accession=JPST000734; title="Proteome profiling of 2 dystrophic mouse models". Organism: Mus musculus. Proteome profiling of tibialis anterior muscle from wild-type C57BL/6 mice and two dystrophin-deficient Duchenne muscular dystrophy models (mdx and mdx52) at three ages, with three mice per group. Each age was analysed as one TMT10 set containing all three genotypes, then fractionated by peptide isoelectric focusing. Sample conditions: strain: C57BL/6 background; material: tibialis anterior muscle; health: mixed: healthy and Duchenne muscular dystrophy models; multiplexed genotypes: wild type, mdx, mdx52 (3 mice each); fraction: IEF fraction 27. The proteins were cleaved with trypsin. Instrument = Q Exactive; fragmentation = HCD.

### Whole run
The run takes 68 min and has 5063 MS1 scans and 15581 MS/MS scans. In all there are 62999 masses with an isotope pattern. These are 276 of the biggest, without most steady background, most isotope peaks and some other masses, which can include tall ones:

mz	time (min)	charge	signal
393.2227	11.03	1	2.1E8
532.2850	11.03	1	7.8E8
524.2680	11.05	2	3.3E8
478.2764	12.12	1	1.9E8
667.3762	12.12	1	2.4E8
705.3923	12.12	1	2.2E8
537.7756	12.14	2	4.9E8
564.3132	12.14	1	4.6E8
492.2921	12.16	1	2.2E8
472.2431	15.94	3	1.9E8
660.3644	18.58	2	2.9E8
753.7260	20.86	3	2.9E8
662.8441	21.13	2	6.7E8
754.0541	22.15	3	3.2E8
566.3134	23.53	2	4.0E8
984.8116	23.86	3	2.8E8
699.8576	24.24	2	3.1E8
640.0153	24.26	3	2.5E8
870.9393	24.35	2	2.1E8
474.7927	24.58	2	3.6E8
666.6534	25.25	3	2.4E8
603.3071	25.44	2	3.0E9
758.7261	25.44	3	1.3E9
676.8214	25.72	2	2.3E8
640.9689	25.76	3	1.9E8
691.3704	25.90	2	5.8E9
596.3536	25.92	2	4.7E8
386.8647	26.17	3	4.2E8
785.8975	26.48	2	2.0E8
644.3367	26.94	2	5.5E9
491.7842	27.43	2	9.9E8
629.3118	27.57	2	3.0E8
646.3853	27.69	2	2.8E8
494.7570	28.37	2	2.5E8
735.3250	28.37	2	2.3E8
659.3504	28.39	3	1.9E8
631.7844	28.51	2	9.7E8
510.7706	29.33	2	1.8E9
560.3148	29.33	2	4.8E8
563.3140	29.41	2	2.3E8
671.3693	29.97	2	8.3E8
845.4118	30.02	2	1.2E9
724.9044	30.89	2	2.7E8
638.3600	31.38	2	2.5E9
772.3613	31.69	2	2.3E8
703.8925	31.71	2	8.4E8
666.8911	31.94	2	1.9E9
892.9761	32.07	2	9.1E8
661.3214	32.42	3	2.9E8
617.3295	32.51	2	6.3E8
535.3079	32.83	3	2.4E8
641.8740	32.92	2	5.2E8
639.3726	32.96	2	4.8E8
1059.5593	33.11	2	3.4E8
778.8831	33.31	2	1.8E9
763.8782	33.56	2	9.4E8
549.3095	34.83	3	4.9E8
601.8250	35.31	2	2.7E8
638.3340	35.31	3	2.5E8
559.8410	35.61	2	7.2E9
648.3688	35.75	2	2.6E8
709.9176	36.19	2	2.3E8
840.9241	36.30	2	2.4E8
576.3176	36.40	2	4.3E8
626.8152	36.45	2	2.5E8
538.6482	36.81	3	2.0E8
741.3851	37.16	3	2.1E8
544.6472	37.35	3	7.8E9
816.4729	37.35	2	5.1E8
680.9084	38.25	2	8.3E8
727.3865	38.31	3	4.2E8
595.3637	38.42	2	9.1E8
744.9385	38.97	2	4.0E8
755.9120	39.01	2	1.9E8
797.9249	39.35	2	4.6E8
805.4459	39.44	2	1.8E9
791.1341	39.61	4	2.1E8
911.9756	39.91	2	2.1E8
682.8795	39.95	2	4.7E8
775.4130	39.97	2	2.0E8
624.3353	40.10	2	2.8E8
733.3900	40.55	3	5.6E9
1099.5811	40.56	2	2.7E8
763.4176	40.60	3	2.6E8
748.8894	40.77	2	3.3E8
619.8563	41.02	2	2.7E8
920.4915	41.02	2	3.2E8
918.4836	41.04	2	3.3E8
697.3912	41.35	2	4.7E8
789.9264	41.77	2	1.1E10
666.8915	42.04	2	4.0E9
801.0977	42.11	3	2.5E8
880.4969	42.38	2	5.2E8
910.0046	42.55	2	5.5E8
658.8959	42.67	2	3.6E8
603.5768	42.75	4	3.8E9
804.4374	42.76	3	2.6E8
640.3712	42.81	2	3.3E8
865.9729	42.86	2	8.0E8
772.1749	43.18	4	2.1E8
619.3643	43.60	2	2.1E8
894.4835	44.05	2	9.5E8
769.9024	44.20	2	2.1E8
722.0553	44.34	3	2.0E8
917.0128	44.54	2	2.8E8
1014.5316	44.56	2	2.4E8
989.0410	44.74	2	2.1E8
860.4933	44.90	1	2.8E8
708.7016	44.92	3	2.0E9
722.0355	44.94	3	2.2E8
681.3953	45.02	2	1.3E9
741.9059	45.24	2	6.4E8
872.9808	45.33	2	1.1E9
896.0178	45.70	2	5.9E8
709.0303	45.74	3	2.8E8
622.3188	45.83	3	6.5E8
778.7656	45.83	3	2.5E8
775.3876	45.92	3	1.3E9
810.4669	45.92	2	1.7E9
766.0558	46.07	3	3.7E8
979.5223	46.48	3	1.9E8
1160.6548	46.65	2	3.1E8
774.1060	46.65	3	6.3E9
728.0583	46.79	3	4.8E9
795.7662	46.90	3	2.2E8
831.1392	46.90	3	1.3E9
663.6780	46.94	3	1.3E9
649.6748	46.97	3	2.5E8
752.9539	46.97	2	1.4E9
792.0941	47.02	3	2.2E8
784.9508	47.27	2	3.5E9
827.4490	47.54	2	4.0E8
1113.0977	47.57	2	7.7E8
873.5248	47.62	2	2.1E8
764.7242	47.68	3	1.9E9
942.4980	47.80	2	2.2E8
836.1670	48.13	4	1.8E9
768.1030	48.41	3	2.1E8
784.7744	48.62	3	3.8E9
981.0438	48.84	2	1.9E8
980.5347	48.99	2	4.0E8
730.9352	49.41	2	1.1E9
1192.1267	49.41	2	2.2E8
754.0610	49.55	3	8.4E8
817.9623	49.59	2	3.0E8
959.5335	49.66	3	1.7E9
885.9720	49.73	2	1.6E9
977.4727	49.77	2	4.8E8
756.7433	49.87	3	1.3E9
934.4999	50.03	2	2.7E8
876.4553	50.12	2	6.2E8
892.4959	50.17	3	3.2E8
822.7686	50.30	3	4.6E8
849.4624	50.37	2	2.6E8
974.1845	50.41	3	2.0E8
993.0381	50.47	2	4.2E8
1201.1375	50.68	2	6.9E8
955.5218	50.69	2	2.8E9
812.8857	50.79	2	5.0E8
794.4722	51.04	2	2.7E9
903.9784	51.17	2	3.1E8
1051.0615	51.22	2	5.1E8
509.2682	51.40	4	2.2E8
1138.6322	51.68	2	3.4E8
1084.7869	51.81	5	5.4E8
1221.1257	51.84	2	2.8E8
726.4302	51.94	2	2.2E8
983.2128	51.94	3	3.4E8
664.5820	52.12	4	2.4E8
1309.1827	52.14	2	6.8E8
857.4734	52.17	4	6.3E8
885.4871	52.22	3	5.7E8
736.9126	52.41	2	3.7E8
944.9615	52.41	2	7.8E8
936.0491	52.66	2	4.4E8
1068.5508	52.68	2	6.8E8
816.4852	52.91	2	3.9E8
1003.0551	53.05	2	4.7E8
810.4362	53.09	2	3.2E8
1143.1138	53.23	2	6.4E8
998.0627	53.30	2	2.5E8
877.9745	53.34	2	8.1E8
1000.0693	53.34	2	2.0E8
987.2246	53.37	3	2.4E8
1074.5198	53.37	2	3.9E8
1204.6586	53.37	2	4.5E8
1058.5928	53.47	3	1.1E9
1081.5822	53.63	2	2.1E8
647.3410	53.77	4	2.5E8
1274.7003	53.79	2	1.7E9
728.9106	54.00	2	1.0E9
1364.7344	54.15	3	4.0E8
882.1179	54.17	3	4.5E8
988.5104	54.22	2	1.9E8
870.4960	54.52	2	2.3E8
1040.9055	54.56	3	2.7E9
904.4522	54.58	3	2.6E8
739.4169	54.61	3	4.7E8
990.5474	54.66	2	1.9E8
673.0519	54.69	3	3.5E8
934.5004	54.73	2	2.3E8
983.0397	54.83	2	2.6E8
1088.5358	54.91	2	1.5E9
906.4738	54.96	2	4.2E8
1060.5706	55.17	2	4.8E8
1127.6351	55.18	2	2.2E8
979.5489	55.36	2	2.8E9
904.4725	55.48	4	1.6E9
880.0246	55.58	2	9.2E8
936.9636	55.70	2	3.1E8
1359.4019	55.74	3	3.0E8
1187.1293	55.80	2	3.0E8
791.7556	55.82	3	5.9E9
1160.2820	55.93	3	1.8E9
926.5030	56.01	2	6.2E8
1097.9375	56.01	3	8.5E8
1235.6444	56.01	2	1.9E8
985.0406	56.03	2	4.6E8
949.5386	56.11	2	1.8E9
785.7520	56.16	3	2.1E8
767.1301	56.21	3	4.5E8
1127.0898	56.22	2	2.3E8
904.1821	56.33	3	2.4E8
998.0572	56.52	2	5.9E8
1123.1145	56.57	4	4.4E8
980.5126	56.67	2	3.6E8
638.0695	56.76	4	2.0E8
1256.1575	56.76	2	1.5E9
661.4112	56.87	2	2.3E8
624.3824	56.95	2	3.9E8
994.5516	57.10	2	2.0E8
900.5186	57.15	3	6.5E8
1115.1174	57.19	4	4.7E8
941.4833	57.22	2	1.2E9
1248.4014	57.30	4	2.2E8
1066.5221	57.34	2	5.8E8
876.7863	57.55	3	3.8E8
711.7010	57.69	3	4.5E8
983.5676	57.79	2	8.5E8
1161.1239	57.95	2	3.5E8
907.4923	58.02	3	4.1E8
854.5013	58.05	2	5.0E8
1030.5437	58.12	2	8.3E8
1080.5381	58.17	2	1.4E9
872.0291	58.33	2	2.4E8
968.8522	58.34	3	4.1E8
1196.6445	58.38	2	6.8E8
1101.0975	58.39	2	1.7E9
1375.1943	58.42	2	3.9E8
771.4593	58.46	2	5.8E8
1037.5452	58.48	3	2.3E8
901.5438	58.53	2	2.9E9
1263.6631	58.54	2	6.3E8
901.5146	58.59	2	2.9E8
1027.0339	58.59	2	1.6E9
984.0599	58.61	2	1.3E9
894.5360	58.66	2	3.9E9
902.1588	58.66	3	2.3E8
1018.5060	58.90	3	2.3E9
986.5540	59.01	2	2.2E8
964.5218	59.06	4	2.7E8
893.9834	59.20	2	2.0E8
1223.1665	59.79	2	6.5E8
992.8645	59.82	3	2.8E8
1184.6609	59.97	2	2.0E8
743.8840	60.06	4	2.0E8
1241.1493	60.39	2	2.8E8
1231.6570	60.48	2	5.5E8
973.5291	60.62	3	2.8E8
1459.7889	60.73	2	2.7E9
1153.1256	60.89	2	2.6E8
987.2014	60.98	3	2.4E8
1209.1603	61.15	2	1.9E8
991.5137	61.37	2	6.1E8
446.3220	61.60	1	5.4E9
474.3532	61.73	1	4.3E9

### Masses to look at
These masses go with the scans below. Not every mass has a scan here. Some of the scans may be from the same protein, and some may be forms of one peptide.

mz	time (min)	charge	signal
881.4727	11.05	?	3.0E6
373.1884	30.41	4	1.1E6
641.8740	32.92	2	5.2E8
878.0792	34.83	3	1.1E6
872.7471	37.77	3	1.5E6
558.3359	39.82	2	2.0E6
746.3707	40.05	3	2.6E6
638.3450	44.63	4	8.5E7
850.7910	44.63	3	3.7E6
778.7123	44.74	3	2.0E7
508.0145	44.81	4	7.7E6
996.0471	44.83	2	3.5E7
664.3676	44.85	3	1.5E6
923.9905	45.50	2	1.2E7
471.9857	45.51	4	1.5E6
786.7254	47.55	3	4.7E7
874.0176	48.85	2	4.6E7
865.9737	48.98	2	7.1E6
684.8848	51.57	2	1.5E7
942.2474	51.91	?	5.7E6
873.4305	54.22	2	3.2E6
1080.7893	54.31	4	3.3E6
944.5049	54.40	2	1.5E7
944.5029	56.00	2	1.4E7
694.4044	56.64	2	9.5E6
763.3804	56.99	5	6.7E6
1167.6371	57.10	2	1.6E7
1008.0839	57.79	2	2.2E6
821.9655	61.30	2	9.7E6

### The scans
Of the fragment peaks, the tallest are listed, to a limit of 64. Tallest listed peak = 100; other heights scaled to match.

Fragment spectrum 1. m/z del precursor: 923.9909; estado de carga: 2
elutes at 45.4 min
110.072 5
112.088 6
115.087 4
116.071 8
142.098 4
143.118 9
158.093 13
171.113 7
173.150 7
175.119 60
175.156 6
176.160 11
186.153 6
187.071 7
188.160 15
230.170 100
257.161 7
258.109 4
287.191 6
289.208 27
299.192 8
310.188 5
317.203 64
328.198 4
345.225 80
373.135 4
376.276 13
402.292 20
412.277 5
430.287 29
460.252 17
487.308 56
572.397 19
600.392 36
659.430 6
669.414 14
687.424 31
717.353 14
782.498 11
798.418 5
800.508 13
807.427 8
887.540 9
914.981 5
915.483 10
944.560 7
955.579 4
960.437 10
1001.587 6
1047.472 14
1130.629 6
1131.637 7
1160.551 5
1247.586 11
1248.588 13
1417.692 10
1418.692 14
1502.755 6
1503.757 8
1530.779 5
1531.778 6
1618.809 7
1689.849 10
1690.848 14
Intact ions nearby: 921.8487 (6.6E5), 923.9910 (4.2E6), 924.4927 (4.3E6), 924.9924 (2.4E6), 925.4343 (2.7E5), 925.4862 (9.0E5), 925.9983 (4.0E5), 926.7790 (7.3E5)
Peptide: [+229.1629]-SLGLSLSGGEQEDAVR
Estimated confidence: very strong, 99%
Alternatives: none in contention
Interpreted peaks: 175.119 (y1), 345.225 (y3), 460.252 (y4), 717.353 (y6), 960.437 (y9), 1047.472 (y10), 1160.551 (y11), 1247.586 (y12), 1417.692 (y14), 1530.779 (y15), 317.203 (b1), 430.287 (b2), 487.308 (b3), 600.392 (b4), 687.424 (b5), 800.508 (b6), 887.540 (b7), 944.560 (b8), 1001.587 (b9), 1130.629 (b10), 1502.755 (b13), 158.093 (y1-NH3), 257.161 (y2-NH3), 328.198 (y3-NH3), 412.277 (b2-H2O), 669.414 (b5-H2O), 782.498 (b6-H2O), 289.208 (a1), 402.292 (a2), 572.397 (a4), 659.430 (a5), 914.981 (p-H2O^2), 915.483 (p-NH3^2), 143.118 (int. LG-CO), 171.113 (int. LG), 187.071 (int. GE), 258.109 (int. EQ), 373.135 (int. QED), 112.088 (imm. R-NH3), 230.170 (cleaved tag), 1131.637 (b10 13C), 1248.588 (y12 13C), 1418.692 (y14 13C), 1503.757 (b13 13C), 1531.778 (y15 13C)

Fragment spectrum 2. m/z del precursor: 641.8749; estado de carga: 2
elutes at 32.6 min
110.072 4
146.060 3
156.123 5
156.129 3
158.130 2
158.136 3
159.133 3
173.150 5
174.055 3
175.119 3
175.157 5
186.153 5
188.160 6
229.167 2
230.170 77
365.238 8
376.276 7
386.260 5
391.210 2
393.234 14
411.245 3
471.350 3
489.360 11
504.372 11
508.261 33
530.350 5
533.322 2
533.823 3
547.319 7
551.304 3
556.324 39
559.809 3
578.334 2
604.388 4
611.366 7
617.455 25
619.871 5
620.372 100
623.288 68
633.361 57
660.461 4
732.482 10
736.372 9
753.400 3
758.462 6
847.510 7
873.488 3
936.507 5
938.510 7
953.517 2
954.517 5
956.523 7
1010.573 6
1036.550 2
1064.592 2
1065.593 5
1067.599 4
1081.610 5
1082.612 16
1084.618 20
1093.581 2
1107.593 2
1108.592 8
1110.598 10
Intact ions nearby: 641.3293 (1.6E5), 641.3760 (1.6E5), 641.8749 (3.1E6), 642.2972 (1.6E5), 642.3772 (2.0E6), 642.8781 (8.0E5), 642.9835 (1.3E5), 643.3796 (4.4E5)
Peptide: unassigned

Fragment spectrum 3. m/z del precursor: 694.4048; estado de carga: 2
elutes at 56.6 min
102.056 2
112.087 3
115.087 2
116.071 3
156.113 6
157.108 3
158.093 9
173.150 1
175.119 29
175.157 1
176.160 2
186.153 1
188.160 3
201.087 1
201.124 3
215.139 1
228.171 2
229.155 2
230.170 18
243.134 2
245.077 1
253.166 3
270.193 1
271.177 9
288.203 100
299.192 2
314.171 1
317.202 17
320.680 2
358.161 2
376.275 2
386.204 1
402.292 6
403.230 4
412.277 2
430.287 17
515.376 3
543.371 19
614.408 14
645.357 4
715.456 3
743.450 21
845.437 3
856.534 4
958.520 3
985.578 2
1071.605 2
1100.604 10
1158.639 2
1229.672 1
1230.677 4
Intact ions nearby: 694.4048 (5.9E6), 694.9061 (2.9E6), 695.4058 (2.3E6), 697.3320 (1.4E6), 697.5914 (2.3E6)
Peptide: [+229.1629]-SLLAEIEDLR
Estimated confidence: very strong, 99%
Alternatives: none in contention
Interpreted peaks: 175.119 (y1), 288.203 (y2), 403.230 (y3), 645.357 (y5), 845.437 (y7), 958.520 (y8), 1071.605 (y9), 317.202 (b1), 430.287 (b2), 543.371 (b3), 614.408 (b4), 743.450 (b5), 856.534 (b6), 985.578 (b7), 1100.604 (b8), 157.108 (y1-H2O), 158.093 (y1-NH3), 270.193 (y2-H2O), 271.177 (y2-NH3), 386.204 (y3-NH3), 412.277 (b2-H2O), 402.292 (a2), 515.376 (a3), 715.456 (a5), 201.087 (int. AE), 215.139 (int. EI-CO), 243.134 (int. EI), 245.077 (int. ED), 314.171 (int. LAE), 358.161 (int. IED), 102.056 (imm. E), 112.087 (imm. R-NH3), 230.170 (cleaved tag)

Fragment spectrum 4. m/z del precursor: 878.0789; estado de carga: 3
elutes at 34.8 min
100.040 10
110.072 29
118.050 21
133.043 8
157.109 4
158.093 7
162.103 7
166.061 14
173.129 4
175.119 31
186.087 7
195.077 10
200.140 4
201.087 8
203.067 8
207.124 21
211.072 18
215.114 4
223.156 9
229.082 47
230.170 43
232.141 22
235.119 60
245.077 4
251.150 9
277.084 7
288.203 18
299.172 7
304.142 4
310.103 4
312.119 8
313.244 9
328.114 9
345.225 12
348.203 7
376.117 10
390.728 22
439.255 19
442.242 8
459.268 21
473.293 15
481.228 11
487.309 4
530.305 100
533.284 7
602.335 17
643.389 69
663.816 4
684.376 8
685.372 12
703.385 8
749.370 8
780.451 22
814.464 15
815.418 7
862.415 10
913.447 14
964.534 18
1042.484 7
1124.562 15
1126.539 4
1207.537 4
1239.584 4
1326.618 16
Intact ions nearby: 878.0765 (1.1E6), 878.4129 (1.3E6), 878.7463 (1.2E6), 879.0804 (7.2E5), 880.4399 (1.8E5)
Peptide: [+229.1629]-QM[+15.9949]EK[+100.0160]DETVSDC[+57.0215]SPHIANIGR
Estimated confidence: strong, 90%
Alternatives: none in contention
Interpreted peaks: 175.119 (y1), 232.141 (y2), 345.225 (y3), 459.268 (y4), 530.305 (y5), 643.389 (y6), 780.451 (y7), 390.728 (y7^2), 439.255 (y8^2), 964.534 (y9), 1124.562 (y10), 1239.584 (y11), 1326.618 (y12), 663.816 (y12^2), 862.415 (b4), 1207.537 (b7), 157.109 (y1-H2O), 158.093 (y1-NH3), 215.114 (y2-NH3), 442.242 (y4-NH3), 913.447 (b5-CH4SO), 1042.484 (b6-CH4SO), 186.087 (int. AN), 203.067 (int. SD), 207.124 (int. PH-CO), 223.156 (int. HI-CO), 235.119 (int. PH), 245.077 (int. DE), 251.150 (int. HI), 277.084 (int. M[+15.9949]E), 299.172 (int. IAN), 348.203 (int. PHI), 533.284 (int. PHIAN), 110.072 (imm. H), 133.043 (imm. C(cam)), 230.170 (cleaved tag)

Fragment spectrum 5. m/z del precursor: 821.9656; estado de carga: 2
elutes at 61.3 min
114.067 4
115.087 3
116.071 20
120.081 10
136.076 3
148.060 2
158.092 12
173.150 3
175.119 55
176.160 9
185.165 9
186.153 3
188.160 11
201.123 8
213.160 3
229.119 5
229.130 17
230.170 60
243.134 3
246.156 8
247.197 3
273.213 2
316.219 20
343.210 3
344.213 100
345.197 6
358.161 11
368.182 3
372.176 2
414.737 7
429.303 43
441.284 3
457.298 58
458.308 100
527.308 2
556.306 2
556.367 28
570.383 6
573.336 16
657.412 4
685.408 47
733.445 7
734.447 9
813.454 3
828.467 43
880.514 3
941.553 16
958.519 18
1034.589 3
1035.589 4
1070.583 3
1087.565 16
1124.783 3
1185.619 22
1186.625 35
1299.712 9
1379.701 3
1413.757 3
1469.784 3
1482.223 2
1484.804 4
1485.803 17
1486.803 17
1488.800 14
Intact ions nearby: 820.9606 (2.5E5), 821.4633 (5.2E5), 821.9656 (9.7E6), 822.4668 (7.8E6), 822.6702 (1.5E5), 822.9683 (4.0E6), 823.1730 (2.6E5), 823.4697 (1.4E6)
Peptide: [+229.1629]-NIVEE[+14.0157]IEDLVAR
Estimated confidence: strong, 90%
Alternatives: none in contention
Interpreted peaks: 175.119 (y1), 246.156 (y2), 458.308 (y4), 573.336 (y5), 958.519 (y8), 1087.565 (y9), 1186.625 (y10), 1299.712 (y11), 344.213 (b1), 457.298 (b2), 556.367 (b3), 685.408 (b4), 828.467 (b5), 941.553 (b6), 1185.619 (b8), 158.092 (y1-NH3), 229.130 (y2-NH3), 441.284 (y4-NH3), 556.306 (y5-NH3), 316.219 (a1), 429.303 (a2), 657.412 (a4), 813.454 (p-NH3^2), 185.165 (int. IV-CO), 201.123 (int. VE-CO), 213.160 (int. IV), 229.119 (int. VE), 243.134 (int. IE), 358.161 (int. IED), 372.176 (int. VEE[+14.0157]), 230.170 (cleaved tag)

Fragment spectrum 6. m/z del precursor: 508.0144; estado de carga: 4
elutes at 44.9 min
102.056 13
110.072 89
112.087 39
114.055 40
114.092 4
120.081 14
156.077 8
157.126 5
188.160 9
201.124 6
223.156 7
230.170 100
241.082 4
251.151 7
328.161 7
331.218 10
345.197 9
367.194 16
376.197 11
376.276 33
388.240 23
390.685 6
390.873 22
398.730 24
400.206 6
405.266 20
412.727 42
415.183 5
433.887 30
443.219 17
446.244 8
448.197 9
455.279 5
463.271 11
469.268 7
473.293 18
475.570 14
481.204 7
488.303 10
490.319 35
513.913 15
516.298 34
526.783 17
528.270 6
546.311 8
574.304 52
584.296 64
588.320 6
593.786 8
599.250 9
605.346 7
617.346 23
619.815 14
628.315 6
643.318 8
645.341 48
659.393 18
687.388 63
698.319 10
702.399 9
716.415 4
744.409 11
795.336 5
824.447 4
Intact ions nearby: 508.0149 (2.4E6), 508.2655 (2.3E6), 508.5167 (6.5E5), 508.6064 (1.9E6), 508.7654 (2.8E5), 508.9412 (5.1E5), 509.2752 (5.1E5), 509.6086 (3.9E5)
Peptide: [+229.1629]-TGQEVVFVAEPDNK[+229.1629] with a calcium ion in place of two protons (+37.947 Da) (unlocalised)
Estimated confidence: strong, 90%
Alternatives: none in contention
Interpreted peaks: 376.276 (y1), 490.319 (y2), 605.346 (y3), 702.399 (y4), 593.786 (y8^2), 643.318 (y9^2), 331.218 (b1), 388.240 (b2), 516.298 (b3), 645.341 (b4), 744.409 (b5), 473.293 (y2-NH3), 588.320 (y3-NH3), 628.315 (b4-NH3), 488.303 (a3), 617.346 (a4), 716.415 (a5), 102.056 (imm. E), 120.081 (imm. F), 230.170 (cleaved tag)

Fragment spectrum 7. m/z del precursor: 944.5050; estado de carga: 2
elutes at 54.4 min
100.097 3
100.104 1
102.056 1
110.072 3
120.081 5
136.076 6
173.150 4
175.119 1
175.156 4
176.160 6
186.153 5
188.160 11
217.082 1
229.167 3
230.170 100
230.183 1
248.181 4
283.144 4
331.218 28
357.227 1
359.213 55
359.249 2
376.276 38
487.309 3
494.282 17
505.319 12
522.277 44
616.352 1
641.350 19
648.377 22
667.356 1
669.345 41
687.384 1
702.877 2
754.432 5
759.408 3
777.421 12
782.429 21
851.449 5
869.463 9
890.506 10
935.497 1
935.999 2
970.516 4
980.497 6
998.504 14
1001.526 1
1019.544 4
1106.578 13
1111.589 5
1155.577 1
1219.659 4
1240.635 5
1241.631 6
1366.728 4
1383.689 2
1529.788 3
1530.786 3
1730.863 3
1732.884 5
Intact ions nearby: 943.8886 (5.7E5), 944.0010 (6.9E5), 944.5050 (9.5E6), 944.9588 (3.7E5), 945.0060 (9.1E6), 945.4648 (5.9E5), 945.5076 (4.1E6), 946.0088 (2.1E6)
Peptide: [+229.1629]-EYFLSEIEE[+14.0157]EK[+229.1629]
Estimated confidence: strong, 90%
Alternatives: none in contention
Interpreted peaks: 376.276 (y1), 505.319 (y2), 648.377 (y3), 777.421 (y4), 890.506 (y5), 1019.544 (y6), 1106.578 (y7), 1219.659 (y8), 1366.728 (y9), 1529.788 (y10), 359.213 (b1), 522.277 (b2), 669.345 (b3), 782.429 (b4), 869.463 (b5), 998.504 (b6), 1111.589 (b7), 1240.635 (b8), 1383.689 (b9), 359.249 (y1-NH3), 487.309 (y2-H2O), 759.408 (y4-H2O), 851.449 (b5-H2O), 980.497 (b6-H2O), 331.218 (a1), 494.282 (a2), 641.350 (a3), 754.432 (a4), 970.516 (a6), 935.497 (p-H2O^2), 935.999 (p-NH3^2), 217.082 (int. SE), 102.056 (imm. E), 120.081 (imm. F), 136.076 (imm. Y), 230.170 (cleaved tag), 1241.631 (b8 13C), 1530.786 (y10 13C)

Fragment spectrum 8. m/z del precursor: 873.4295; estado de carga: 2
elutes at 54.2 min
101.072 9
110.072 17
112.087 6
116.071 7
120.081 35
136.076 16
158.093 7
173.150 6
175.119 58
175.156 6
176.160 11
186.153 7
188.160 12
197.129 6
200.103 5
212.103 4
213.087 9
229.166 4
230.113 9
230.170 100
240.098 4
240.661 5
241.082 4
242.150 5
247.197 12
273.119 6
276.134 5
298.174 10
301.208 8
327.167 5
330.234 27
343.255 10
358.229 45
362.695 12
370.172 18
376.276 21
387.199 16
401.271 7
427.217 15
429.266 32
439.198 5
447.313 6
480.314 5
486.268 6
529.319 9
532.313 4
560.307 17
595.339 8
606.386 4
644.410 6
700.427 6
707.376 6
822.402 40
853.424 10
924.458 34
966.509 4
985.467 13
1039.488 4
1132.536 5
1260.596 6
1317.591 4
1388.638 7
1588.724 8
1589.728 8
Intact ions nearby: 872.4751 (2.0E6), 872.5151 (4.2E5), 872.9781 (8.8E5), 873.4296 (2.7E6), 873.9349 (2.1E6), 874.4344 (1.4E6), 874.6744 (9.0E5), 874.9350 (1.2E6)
Peptide: [+229.1629]-QAMFDYFQVPDR
Estimated confidence: very strong, 99%
Alternatives: none in contention
Interpreted peaks: 175.119 (y1), 387.199 (y3), 486.268 (y4), 924.458 (y7), 1039.488 (y8), 1317.591 (y10), 1388.638 (y11), 358.229 (b1), 429.266 (b2), 560.307 (b3), 707.376 (b4), 822.402 (b5), 985.467 (b6), 1132.536 (b7), 1260.596 (b8), 158.093 (y1-NH3), 273.119 (y2-NH3), 370.172 (y3-NH3), 330.234 (a1), 401.271 (a2), 532.313 (a3), 197.129 (int. VP), 213.087 (int. PD), 276.134 (int. FQ), 439.198 (int. YFQ), 101.072 (imm. Q), 112.087 (imm. R-NH3), 120.081 (imm. F), 136.076 (imm. Y), 230.170 (cleaved tag)

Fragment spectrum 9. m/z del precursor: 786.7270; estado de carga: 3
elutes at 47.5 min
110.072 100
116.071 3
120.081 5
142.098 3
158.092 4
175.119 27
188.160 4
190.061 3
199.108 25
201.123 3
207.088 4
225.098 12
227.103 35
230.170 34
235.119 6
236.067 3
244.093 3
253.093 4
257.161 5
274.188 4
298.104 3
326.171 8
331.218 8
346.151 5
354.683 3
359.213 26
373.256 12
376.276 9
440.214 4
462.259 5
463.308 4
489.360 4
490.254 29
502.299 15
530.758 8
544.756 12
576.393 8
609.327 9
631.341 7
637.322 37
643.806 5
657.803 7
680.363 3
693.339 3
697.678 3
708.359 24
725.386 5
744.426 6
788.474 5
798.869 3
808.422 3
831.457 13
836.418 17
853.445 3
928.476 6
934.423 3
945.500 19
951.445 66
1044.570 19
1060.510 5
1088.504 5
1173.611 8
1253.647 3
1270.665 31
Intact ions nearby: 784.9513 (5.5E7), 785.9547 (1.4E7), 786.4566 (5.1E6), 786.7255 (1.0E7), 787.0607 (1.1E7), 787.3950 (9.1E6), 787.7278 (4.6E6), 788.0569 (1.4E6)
Peptide: [+229.1629]-EMFAQDHPEVNSLEEVVR
Estimated confidence: very strong, 99%
Alternatives: none in contention
Interpreted peaks: 175.119 (y1), 274.188 (y2), 373.256 (y3), 502.299 (y4), 631.341 (y5), 744.426 (y6), 831.457 (y7), 945.500 (y8), 1044.570 (y9), 1173.611 (y10), 1270.665 (y11), 359.213 (b1), 490.254 (b2), 637.322 (b3), 708.359 (b4), 836.418 (b5), 951.445 (b6), 1088.504 (b7), 544.756 (b7^2), 657.803 (b9^2), 158.092 (y1-NH3), 257.161 (y2-NH3), 928.476 (y8-NH3), 1253.647 (y11-NH3), 934.423 (b6-NH3), 798.869 (b12-H2O^2), 331.218 (a1), 462.259 (a2), 609.327 (a3), 680.363 (a4), 808.422 (a5), 1060.510 (a7), 199.108 (int. PE-CO), 201.123 (int. SL), 225.098 (int. DH-CO), 227.103 (int. PE), 235.119 (int. HP), 244.093 (int. QD), 253.093 (int. DH), 326.171 (int. PEV), 440.214 (int. PEVN), 110.072 (imm. H), 120.081 (imm. F), 230.170 (cleaved tag)

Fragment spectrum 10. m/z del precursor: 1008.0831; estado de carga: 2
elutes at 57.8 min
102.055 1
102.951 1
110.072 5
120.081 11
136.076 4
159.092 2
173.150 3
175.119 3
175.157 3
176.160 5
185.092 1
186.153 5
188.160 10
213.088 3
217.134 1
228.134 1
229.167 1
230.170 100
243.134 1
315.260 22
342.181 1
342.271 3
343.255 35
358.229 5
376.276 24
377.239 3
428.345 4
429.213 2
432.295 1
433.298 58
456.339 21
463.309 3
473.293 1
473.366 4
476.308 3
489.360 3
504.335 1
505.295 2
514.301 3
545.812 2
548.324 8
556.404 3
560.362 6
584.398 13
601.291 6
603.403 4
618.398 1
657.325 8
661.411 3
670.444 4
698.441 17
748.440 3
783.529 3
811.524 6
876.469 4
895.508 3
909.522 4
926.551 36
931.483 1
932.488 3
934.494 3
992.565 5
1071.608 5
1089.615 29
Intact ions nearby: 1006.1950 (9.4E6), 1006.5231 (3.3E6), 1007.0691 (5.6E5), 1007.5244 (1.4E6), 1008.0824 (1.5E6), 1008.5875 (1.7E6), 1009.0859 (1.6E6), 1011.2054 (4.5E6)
Peptide: [+229.1629]-ILQNLDPPFSIDGK[+229.1629]
Estimated confidence: very strong, 99%
Alternatives: none in contention
Interpreted peaks: 376.276 (y1), 433.298 (y2), 548.324 (y3), 661.411 (y4), 748.440 (y5), 895.508 (y6), 992.565 (y7), 1089.615 (y8), 343.255 (b1), 456.339 (b2), 584.398 (b3), 698.441 (b4), 811.524 (b5), 926.551 (b6), 1071.608 (y8-H2O), 909.522 (b6-NH3), 315.260 (a1), 428.345 (a2), 556.404 (a3), 670.444 (a4), 783.529 (a5), 185.092 (int. DP-CO), 213.088 (int. DP), 228.134 (int. NL), 342.181 (int. PPF), 429.213 (int. PPFS), 657.325 (int. PPFSID), 120.081 (imm. F), 230.170 (cleaved tag)

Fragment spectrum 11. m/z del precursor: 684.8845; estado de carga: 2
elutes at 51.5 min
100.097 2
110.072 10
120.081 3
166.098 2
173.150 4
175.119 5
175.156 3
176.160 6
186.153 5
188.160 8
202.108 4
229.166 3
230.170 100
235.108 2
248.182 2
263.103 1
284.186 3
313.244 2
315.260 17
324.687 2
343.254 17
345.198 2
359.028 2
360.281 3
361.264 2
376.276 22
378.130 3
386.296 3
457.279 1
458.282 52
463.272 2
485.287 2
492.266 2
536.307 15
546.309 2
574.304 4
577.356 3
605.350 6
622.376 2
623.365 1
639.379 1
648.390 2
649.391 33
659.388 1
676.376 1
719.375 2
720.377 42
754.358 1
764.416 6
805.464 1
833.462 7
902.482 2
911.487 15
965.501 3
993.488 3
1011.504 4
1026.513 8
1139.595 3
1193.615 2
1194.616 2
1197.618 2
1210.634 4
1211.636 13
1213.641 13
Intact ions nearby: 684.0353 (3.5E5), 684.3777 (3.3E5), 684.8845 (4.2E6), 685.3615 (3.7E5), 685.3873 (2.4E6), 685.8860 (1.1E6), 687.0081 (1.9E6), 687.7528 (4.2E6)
Peptide: [+229.1629]-IDFDIC[+57.0215]K[+229.1629]
Estimated confidence: moderate, 70%
Alternatives: none in contention
Interpreted peaks: 376.276 (y1), 536.307 (y2), 649.391 (y3), 764.416 (y4), 911.487 (y5), 1026.513 (y6), 343.254 (b1), 458.282 (b2), 605.350 (b3), 720.377 (b4), 833.462 (b5), 993.488 (b6), 315.260 (a1), 577.356 (a3), 805.464 (a5), 965.501 (a6), 676.376 (p-NH3^2), 235.108 (int. DF-CO), 263.103 (int. DF), 378.130 (int. DFD), 120.081 (imm. F), 230.170 (cleaved tag)

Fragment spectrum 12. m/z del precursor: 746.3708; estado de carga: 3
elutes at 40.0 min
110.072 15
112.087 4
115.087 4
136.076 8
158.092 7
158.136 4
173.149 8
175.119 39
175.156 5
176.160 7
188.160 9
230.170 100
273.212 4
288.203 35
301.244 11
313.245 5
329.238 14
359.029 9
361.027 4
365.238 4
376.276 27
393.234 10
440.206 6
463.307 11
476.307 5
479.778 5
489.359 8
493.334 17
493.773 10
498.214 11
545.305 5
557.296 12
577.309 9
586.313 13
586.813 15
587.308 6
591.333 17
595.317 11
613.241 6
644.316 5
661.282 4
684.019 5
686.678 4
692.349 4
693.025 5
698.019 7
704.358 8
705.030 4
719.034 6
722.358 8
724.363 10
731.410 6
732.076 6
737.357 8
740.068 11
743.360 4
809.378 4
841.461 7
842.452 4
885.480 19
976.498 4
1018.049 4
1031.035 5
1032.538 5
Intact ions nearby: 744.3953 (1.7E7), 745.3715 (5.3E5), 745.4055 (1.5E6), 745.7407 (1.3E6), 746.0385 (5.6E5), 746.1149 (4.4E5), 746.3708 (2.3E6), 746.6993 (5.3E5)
Peptide: no reliable match

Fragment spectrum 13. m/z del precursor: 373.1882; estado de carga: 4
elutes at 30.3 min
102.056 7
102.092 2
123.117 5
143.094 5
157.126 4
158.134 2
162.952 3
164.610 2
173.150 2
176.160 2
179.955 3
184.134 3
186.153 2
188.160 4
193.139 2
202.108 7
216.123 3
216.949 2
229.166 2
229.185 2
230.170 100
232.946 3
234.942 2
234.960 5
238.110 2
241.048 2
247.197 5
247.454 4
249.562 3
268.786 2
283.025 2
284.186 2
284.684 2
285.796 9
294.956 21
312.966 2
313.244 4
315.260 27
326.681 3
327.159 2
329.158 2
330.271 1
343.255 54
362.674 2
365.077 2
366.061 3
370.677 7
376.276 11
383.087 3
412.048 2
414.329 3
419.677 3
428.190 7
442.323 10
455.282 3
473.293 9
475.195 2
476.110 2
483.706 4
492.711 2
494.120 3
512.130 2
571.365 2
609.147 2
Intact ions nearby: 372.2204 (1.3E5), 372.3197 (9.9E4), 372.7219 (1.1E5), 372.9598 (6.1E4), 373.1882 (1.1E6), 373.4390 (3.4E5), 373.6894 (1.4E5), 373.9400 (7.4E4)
Peptide: [+229.1629]-LVEDM[+15.9949]ENK[+229.1629] + a calcium ion in place of two protons (+37.947 Da) (site open)
Estimated confidence: strong, 90%
Alternatives: none in contention
Interpreted peaks: 376.276 (y1), 329.158 (y3^2), 343.255 (b1), 442.323 (b2), 571.365 (b3), 473.293 (y2-NH3), 315.260 (a1), 414.329 (a2), 102.056 (imm. E), 230.170 (cleaved tag)

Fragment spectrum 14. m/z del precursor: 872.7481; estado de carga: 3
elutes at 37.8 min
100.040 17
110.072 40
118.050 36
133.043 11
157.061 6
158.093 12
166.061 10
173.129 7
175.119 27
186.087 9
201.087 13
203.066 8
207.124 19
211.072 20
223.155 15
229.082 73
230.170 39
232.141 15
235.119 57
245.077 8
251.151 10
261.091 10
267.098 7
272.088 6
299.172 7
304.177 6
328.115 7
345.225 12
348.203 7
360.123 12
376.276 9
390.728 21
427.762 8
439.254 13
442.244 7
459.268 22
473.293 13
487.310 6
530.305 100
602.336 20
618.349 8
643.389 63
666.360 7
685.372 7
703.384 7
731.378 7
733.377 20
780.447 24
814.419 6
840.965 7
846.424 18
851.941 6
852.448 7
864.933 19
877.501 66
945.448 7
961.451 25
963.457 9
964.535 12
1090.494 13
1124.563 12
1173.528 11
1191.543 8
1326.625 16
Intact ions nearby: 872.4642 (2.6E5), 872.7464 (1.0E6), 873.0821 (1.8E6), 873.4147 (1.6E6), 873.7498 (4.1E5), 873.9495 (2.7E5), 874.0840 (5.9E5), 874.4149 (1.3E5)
Relative to scan 4, the neutral mass is about 15.99 Da lighter. The peaks in common include scan 4's y5, y6, y7, y7^2, y8^2, y9, y10 and y12. Moved by the same mass: scan 4's b4 to 846.424, b7 to 1191.543.
Peptide: [+229.1629]-QMEK[+100.0160]DETVSDC[+57.0215]SPHIANIGR
Estimated confidence: strong, 90%
Alternatives: none in contention
Interpreted peaks: 175.119 (y1), 232.141 (y2), 345.225 (y3), 459.268 (y4), 530.305 (y5), 643.389 (y6), 780.447 (y7), 390.728 (y7^2), 877.501 (y8), 439.254 (y8^2), 964.535 (y9), 1124.563 (y10), 1326.625 (y12), 846.424 (b4), 961.451 (b5), 1090.494 (b6), 1191.543 (b7), 158.093 (y1-NH3), 442.244 (y4-NH3), 1173.528 (b7-H2O), 186.087 (int. AN), 203.066 (int. SD), 207.124 (int. PH-CO), 223.155 (int. HI-CO), 235.119 (int. PH), 245.077 (int. DE), 251.151 (int. HI), 261.091 (int. ME), 299.172 (int. IAN), 348.203 (int. PHI), 110.072 (imm. H), 133.043 (imm. C(cam)), 230.170 (cleaved tag)

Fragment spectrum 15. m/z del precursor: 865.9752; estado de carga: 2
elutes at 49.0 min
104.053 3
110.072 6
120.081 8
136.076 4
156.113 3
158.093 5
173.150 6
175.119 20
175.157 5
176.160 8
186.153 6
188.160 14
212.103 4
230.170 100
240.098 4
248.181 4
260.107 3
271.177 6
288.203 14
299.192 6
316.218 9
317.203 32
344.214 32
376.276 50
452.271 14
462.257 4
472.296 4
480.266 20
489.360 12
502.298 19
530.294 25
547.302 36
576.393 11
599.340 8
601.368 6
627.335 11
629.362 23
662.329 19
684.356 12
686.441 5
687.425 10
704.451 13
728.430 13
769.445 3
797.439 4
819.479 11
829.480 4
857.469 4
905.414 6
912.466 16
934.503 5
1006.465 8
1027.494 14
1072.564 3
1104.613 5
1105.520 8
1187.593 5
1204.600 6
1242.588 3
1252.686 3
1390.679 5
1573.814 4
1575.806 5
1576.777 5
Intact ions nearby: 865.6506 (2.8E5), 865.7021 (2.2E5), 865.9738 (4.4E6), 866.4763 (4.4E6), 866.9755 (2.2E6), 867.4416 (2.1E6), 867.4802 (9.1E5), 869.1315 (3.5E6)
Peptide: [+229.1629]-SYFGLDDQSIK[+229.1629]
Estimated confidence: very strong, 99%
Alternatives: none in contention
Interpreted peaks: 376.276 (y1), 489.360 (y2), 576.393 (y3), 704.451 (y4), 819.479 (y5), 934.503 (y6), 1104.613 (y8), 317.203 (b1), 480.266 (b2), 627.335 (b3), 684.356 (b4), 797.439 (b5), 912.466 (b6), 1027.494 (b7), 1242.588 (b9), 686.441 (y4-H2O), 687.425 (y4-NH3), 462.257 (b2-H2O), 452.271 (a2), 599.340 (a3), 769.445 (a5), 120.081 (imm. F), 136.076 (imm. Y), 230.170 (cleaved tag)

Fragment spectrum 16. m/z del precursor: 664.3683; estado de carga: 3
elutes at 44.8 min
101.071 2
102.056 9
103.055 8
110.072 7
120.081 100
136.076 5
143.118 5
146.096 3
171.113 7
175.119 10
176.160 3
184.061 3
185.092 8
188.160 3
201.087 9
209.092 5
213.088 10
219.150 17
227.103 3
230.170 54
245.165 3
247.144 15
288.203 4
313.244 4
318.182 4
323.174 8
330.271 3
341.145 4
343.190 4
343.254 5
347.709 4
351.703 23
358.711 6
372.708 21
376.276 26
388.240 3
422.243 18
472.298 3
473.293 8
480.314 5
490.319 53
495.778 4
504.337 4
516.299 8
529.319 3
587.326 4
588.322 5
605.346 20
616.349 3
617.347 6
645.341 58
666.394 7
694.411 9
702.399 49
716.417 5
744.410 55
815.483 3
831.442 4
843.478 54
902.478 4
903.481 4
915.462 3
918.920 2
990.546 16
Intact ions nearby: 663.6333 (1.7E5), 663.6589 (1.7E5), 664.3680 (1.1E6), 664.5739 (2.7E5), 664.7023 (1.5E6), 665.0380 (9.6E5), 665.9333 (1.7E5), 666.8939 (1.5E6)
Compared with scan 6, the neutral mass is about 37.95 Da lighter. Shared peaks include scan 6's b2, b3, b4, b5, y1, y2, y3 and y4.
Peptide: [+229.1629]-TGQEVVFVAEPDNK[+229.1629]
Estimated confidence: very strong, 99%
Alternatives: none in contention
Interpreted peaks: 376.276 (y1), 490.319 (y2), 605.346 (y3), 702.399 (y4), 351.703 (y4^2), 831.442 (y5), 902.478 (y6), 388.240 (b2), 516.299 (b3), 645.341 (b4), 744.410 (b5), 843.478 (b6), 990.546 (b7), 473.293 (y2-NH3), 588.322 (y3-NH3), 343.190 (y4-NH3^2), 617.347 (a4), 716.417 (a5), 815.483 (a6), 143.118 (int. VA-CO), 171.113 (int. VA), 185.092 (int. PD-CO), 201.087 (int. AE), 209.092 (int. EP-H2O), 213.088 (int. PD), 219.150 (int. VF-CO), 227.103 (int. EP), 247.144 (int. VF), 318.182 (int. FVA), 101.071 (imm. Q), 102.056 (imm. E), 120.081 (imm. F), 230.170 (cleaved tag), 903.481 (y6 13C)

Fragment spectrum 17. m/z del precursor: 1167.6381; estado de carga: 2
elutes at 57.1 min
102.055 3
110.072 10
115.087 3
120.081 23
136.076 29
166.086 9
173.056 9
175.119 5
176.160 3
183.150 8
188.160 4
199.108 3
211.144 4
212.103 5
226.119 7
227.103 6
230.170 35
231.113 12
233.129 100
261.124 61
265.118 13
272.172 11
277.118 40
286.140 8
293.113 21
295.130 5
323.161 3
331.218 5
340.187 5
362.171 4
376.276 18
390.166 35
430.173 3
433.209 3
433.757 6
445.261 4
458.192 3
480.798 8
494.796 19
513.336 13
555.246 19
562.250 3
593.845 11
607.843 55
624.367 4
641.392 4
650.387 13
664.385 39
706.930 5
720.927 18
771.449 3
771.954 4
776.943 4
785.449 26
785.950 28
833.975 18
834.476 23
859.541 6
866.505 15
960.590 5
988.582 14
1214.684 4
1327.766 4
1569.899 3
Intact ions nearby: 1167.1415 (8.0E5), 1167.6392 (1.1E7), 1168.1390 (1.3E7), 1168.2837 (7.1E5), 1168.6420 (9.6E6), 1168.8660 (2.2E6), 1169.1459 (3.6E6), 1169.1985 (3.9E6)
Peptide: [+229.1629]-TNGK[+229.1629]EPELLEPIPYEF
Estimated confidence: very strong, 99%
Alternatives: none in contention
Interpreted peaks: 166.086 (y1), 295.130 (y2), 458.192 (y3), 555.246 (y4), 331.218 (b1), 445.261 (b2), 859.541 (b4), 988.582 (b5), 1214.684 (b7), 1327.766 (b8), 664.385 (b8^2), 720.927 (b9^2), 1569.899 (b10), 785.449 (b10^2), 833.975 (b11^2), 277.118 (y2-H2O), 776.943 (b10-NH3^2), 960.590 (a5), 340.187 (int. PEL), 390.166 (int. PYE), 102.055 (imm. E), 120.081 (imm. F), 136.076 (imm. Y), 230.170 (cleaved tag), 785.950 (b10^2 13C), 834.476 (b11^2 13C)

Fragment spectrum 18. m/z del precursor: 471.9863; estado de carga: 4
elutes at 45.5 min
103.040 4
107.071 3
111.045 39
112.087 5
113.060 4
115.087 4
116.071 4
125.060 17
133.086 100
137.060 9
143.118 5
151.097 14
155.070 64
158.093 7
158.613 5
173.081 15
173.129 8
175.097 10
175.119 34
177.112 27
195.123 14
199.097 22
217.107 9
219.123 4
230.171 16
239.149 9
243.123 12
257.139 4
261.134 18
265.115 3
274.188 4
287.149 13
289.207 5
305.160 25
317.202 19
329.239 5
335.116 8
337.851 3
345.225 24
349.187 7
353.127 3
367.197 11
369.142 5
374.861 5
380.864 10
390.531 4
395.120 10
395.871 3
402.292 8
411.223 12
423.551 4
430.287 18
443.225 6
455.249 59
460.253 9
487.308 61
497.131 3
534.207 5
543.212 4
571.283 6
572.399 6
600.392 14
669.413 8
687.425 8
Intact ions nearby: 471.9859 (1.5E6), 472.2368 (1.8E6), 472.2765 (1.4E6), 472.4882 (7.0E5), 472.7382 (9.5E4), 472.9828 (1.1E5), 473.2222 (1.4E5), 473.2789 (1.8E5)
Relative to scan 1, the neutral mass is about 37.95 Da heavier. Shared peaks include scan 1's b1, b2, b3, b4, b5, y1, y3 and y4.
Peptide: [+229.1629]-SLGLSLSGGEQEDAVR + a calcium ion in place of two protons (+37.947 Da) (site open)
Estimated confidence: strong, 90%
Alternatives: none in contention
Interpreted peaks: 175.119 (y1), 274.188 (y2), 345.225 (y3), 460.253 (y4), 543.212 (y10^2), 317.202 (b1), 430.287 (b2), 487.308 (b3), 600.392 (b4), 687.425 (b5), 158.093 (y1-NH3), 443.225 (y4-NH3), 571.283 (y5-H2O), 534.207 (y10-H2O^2), 669.413 (b5-H2O), 289.207 (a1), 402.292 (a2), 572.399 (a4), 112.087 (imm. R-NH3), 230.171 (cleaved tag)

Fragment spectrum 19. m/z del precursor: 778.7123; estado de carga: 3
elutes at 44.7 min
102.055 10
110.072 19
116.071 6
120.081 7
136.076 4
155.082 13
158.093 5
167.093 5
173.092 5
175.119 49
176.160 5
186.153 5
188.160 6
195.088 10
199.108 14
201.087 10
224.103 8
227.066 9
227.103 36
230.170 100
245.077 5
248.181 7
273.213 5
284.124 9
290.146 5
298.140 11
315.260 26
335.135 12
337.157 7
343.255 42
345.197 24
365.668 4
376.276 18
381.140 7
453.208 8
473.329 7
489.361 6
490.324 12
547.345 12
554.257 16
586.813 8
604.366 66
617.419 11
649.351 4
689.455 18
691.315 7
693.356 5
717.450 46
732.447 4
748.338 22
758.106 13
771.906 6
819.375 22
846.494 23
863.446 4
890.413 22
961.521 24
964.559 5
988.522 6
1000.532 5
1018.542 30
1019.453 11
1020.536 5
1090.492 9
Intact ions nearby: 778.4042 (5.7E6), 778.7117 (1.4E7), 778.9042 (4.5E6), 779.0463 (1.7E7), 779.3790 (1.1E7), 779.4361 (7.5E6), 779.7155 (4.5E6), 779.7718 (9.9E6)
Peptide: [+229.1629]-IFGGIEDGPEAEAAGHTYDR
Estimated confidence: very strong, 99%
Alternatives: none in contention
Interpreted peaks: 175.119 (y1), 290.146 (y2), 453.208 (y3), 554.257 (y4), 691.315 (y5), 748.338 (y6), 819.375 (y7), 890.413 (y8), 1019.453 (y9), 1090.492 (y10), 343.255 (b1), 490.324 (b2), 547.345 (b3), 604.366 (b4), 717.450 (b5), 846.494 (b6), 961.521 (b7), 1018.542 (b8), 158.093 (y1-NH3), 337.157 (y5-H2O^2), 365.668 (y6-H2O^2), 1000.532 (b8-H2O), 315.260 (a1), 689.455 (a5), 155.082 (int. GP), 167.093 (int. GH-CO), 173.092 (int. EA-CO), 195.088 (int. GH), 199.108 (int. PE-CO), 201.087 (int. EA), 227.066 (int. ED-H2O), 227.103 (int. PE), 245.077 (int. ED), 284.124 (int. GPE), 298.140 (int. PEA), 102.055 (imm. E), 110.072 (imm. H), 120.081 (imm. F), 136.076 (imm. Y), 230.170 (cleaved tag)

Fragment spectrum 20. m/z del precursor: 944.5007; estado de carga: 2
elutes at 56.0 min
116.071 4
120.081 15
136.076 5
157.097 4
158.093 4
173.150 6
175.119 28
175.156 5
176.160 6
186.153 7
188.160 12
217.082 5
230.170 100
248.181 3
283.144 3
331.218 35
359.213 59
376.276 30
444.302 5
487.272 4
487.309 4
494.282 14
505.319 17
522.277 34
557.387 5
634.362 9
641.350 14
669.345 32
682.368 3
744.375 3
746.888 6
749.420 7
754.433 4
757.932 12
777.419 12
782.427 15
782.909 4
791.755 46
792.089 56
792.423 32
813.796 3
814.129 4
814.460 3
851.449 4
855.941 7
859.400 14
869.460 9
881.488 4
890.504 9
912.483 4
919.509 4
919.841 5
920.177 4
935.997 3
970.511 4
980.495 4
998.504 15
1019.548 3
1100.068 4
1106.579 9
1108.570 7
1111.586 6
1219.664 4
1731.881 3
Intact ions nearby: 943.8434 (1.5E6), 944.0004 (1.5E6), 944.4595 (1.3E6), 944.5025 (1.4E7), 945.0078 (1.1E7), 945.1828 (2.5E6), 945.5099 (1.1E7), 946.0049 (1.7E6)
Same precursor as scan 7, but 2 min later. A modification may sit on another residue here, which would move the fragments between the two sites. Recurring here: scan 7's b7, y1, y2, y4, y5, y6, y7 and y8.
Peptide: [+229.1629]-EYFLSEIE[+14.0157]EEK[+229.1629]
Estimated confidence: strong, 90%
Alternatives: none in contention
Interpreted peaks: 376.276 (y1), 505.319 (y2), 634.362 (y3), 777.419 (y4), 890.504 (y5), 1019.548 (y6), 1106.579 (y7), 1219.664 (y8), 359.213 (b1), 522.277 (b2), 669.345 (b3), 782.427 (b4), 869.460 (b5), 998.504 (b6), 1111.586 (b7), 487.309 (y2-H2O), 851.449 (b5-H2O), 980.495 (b6-H2O), 331.218 (a1), 494.282 (a2), 641.350 (a3), 754.433 (a4), 970.511 (a6), 935.997 (p-NH3^2), 217.082 (int. SE), 120.081 (imm. F), 136.076 (imm. Y), 230.170 (cleaved tag)

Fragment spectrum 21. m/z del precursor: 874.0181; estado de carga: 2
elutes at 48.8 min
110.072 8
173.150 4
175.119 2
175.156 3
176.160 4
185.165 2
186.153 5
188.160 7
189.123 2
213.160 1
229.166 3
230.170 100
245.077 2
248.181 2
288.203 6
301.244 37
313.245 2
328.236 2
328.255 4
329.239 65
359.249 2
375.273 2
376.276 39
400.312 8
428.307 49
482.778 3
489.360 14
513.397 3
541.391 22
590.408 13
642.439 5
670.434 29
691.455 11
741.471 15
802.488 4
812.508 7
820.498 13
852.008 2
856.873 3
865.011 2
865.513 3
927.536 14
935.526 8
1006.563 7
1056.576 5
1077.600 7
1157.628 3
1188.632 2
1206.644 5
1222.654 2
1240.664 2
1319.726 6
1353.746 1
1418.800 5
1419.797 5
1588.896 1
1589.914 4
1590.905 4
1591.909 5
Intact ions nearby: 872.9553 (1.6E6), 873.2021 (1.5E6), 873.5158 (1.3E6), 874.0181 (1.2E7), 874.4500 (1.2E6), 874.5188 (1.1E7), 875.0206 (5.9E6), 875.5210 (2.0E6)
Peptide: [+229.1629]-VVLEAADETTLK[+229.1629]
Estimated confidence: very strong, 99%
Alternatives: none in contention
Interpreted peaks: 376.276 (y1), 489.360 (y2), 590.408 (y3), 691.455 (y4), 820.498 (y5), 935.526 (y6), 1006.563 (y7), 1077.600 (y8), 1206.644 (y9), 1319.726 (y10), 1418.800 (y11), 329.239 (b1), 428.307 (b2), 541.391 (b3), 670.434 (b4), 741.471 (b5), 812.508 (b6), 927.536 (b7), 1056.576 (b8), 1157.628 (b9), 359.249 (y1-NH3), 802.488 (y5-H2O), 1188.632 (y9-H2O), 1240.664 (b10-H2O), 1353.746 (b11-H2O), 301.244 (a1), 400.312 (a2), 513.397 (a3), 642.439 (a4), 865.011 (p-H2O^2), 185.165 (int. VL-CO), 213.160 (int. VL), 245.077 (int. DE), 230.170 (cleaved tag), 865.513 (p-H2O^2 13C), 1419.797 (y11 13C)

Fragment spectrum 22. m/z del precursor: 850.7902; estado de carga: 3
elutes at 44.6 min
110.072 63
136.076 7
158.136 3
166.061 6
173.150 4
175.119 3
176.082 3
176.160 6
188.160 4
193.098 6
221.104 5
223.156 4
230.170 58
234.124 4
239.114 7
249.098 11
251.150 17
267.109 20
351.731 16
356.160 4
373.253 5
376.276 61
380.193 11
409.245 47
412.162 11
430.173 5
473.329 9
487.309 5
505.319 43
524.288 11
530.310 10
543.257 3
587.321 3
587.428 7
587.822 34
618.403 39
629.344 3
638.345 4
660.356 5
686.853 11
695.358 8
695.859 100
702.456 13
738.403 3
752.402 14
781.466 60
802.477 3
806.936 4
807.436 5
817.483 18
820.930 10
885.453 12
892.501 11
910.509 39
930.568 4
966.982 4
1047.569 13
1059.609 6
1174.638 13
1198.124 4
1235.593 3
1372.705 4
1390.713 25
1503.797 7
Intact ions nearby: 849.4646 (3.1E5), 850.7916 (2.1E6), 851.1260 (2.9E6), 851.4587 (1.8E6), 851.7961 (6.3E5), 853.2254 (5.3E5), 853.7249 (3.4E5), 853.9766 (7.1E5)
Peptide: [+229.1629]-K[+229.1629]DDLEDTDIHEYLEK[+229.1629]
Estimated confidence: very strong, 99%
Alternatives: none in contention
Interpreted peaks: 376.276 (y1), 505.319 (y2), 618.403 (y3), 781.466 (y4), 910.509 (y5), 1047.569 (y6), 524.288 (y6^2), 587.428 (b1), 702.456 (b2), 351.731 (b2^2), 817.483 (b3), 409.245 (b3^2), 930.568 (b4), 1059.609 (b5), 530.310 (b5^2), 1174.638 (b6), 587.822 (b6^2), 638.345 (b7^2), 1390.713 (b8), 695.859 (b8^2), 1503.797 (b9), 752.402 (b9^2), 820.930 (b10^2), 885.453 (b11^2), 966.982 (b12^2), 487.309 (y2-H2O), 892.501 (y5-H2O), 629.344 (b7-H2O^2), 1372.705 (b8-H2O), 686.853 (b8-H2O^2), 223.156 (int. IH-CO), 239.114 (int. HE-CO), 249.098 (int. HE-H2O), 251.150 (int. IH), 267.109 (int. HE), 380.193 (int. IHE), 412.162 (int. HEY-H2O), 430.173 (int. HEY), 543.257 (int. IHEY), 110.072 (imm. H), 136.076 (imm. Y), 230.170 (cleaved tag)

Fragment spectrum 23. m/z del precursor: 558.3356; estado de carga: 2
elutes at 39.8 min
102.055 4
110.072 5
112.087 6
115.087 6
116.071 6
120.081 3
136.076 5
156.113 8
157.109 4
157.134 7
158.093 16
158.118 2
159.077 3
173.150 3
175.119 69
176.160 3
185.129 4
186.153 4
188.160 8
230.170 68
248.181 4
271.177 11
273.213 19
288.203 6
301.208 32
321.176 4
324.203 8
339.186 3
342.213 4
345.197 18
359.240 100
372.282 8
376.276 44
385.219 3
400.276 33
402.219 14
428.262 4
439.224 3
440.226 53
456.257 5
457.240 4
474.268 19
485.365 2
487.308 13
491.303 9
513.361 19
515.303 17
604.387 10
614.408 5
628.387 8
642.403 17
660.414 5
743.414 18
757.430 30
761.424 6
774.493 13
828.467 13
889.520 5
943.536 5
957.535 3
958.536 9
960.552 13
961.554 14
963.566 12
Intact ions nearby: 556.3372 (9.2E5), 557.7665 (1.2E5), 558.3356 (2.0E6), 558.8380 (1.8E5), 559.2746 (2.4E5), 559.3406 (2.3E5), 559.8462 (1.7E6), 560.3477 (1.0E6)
Peptide: [+229.1629]-AVLEN[+0.9840]ALR
Estimated confidence: very strong, 99%
Alternatives: none in contention
Interpreted peaks: 175.119 (y1), 288.203 (y2), 359.240 (y3), 474.268 (y4), 301.208 (b1), 400.276 (b2), 513.361 (b3), 642.403 (b4), 757.430 (b5), 828.467 (b6), 157.109 (y1-H2O), 158.093 (y1-NH3), 271.177 (y2-NH3), 342.213 (y3-NH3), 456.257 (y4-H2O), 457.240 (y4-NH3), 273.213 (a1), 372.282 (a2), 485.365 (a3), 614.408 (a4), 157.134 (int. AL-CO), 185.129 (int. AL), 102.055 (imm. E), 112.087 (imm. R-NH3), 230.170 (cleaved tag)

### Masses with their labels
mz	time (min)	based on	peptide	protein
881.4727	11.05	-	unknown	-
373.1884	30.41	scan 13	[+229.1629]-LVEDM[+15.9949]ENK[+229.1629] + a calcium ion in place of two protons (+37.947 Da) (site open)	Capzb
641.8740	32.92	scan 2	unknown	-
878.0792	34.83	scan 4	[+229.1629]-QM[+15.9949]EK[+100.0160]DETVSDC[+57.0215]SPHIANIGR	Capzb
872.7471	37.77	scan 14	[+229.1629]-QMEK[+100.0160]DETVSDC[+57.0215]SPHIANIGR	Capzb
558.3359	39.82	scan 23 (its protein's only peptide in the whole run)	[+229.1629]-AVLEN[+0.9840]ALR	Ufd1 (rests on one peptide)
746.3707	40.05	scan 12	unknown	-
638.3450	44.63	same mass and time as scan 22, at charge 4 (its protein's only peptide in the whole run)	[+229.1629]-K[+229.1629]DDLEDTDIHEYLEK[+229.1629]	Gimap4 (rests on one peptide)
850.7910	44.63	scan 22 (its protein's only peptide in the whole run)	[+229.1629]-K[+229.1629]DDLEDTDIHEYLEK[+229.1629]	Gimap4 (rests on one peptide)
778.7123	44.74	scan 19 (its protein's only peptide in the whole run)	[+229.1629]-IFGGIEDGPEAEAAGHTYDR	Rrad (rests on one peptide)
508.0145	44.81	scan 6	[+229.1629]-TGQEVVFVAEPDNK[+229.1629] plus a calcium ion in place of two protons (+37.947 Da), site not determined	Rpn2
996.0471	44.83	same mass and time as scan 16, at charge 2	[+229.1629]-TGQEVVFVAEPDNK[+229.1629]	Rpn2
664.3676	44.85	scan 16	[+229.1629]-TGQEVVFVAEPDNK[+229.1629]	Rpn2
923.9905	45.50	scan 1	[+229.1629]-SLGLSLSGGEQEDAVR	Nagk
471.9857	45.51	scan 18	[+229.1629]-SLGLSLSGGEQEDAVR with a calcium ion in place of two protons (+37.947 Da); the site is not settled	Nagk
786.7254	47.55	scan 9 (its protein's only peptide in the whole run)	[+229.1629]-EMFAQDHPEVNSLEEVVR	Me3 (rests on one peptide)
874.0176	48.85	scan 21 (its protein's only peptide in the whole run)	[+229.1629]-VVLEAADETTLK[+229.1629]	Ptrhd1 (rests on one peptide)
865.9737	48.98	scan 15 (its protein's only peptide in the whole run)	[+229.1629]-SYFGLDDQSIK[+229.1629]	Ifi47 (rests on one peptide)
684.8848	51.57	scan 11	[+229.1629]-IDFDIC[+57.0215]K[+229.1629] (uncertain)	-
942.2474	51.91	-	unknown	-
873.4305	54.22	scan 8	[+229.1629]-QAMFDYFQVPDR	Nagk
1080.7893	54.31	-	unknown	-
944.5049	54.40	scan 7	[+229.1629]-EYFLSEIEE[+14.0157]EK[+229.1629]	Klhl41
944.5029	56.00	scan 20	[+229.1629]-EYFLSEIE[+14.0157]EEK[+229.1629]	Klhl41
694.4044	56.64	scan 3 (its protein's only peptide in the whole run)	[+229.1629]-SLLAEIEDLR	Akap9 (rests on one peptide)
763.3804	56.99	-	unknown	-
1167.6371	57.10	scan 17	[+229.1629]-TNGK[+229.1629]EPELLEPIPYEF	Rpl21
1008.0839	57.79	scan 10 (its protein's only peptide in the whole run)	[+229.1629]-ILQNLDPPFSIDGK[+229.1629]	Rbm6 (rests on one peptide)
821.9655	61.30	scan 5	[+229.1629]-NIVEE[+14.0157]IEDLVAR	Rpn2

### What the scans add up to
- Scans 1, 8 and 18: 2 peptides of N-acetyl-D-glucosamine kinase (Nagk, Q9QZ08). These scans cover residues 70-85 and 186-197 of its 343 residues.
- Scans 4, 13 and 14: 2 peptides of F-actin-capping protein subunit beta (Capzb, P47757). These scans cover residues 196-223 of its 277 residues.
- Scans 5, 6 and 16: 2 peptides of Dolichyl-diphosphooligosaccharide--protein glycosyltransferase subunit 2 (Rpn2, Q9DBG6). These scans cover residues 179-190 and 443-456 of its 631 residues.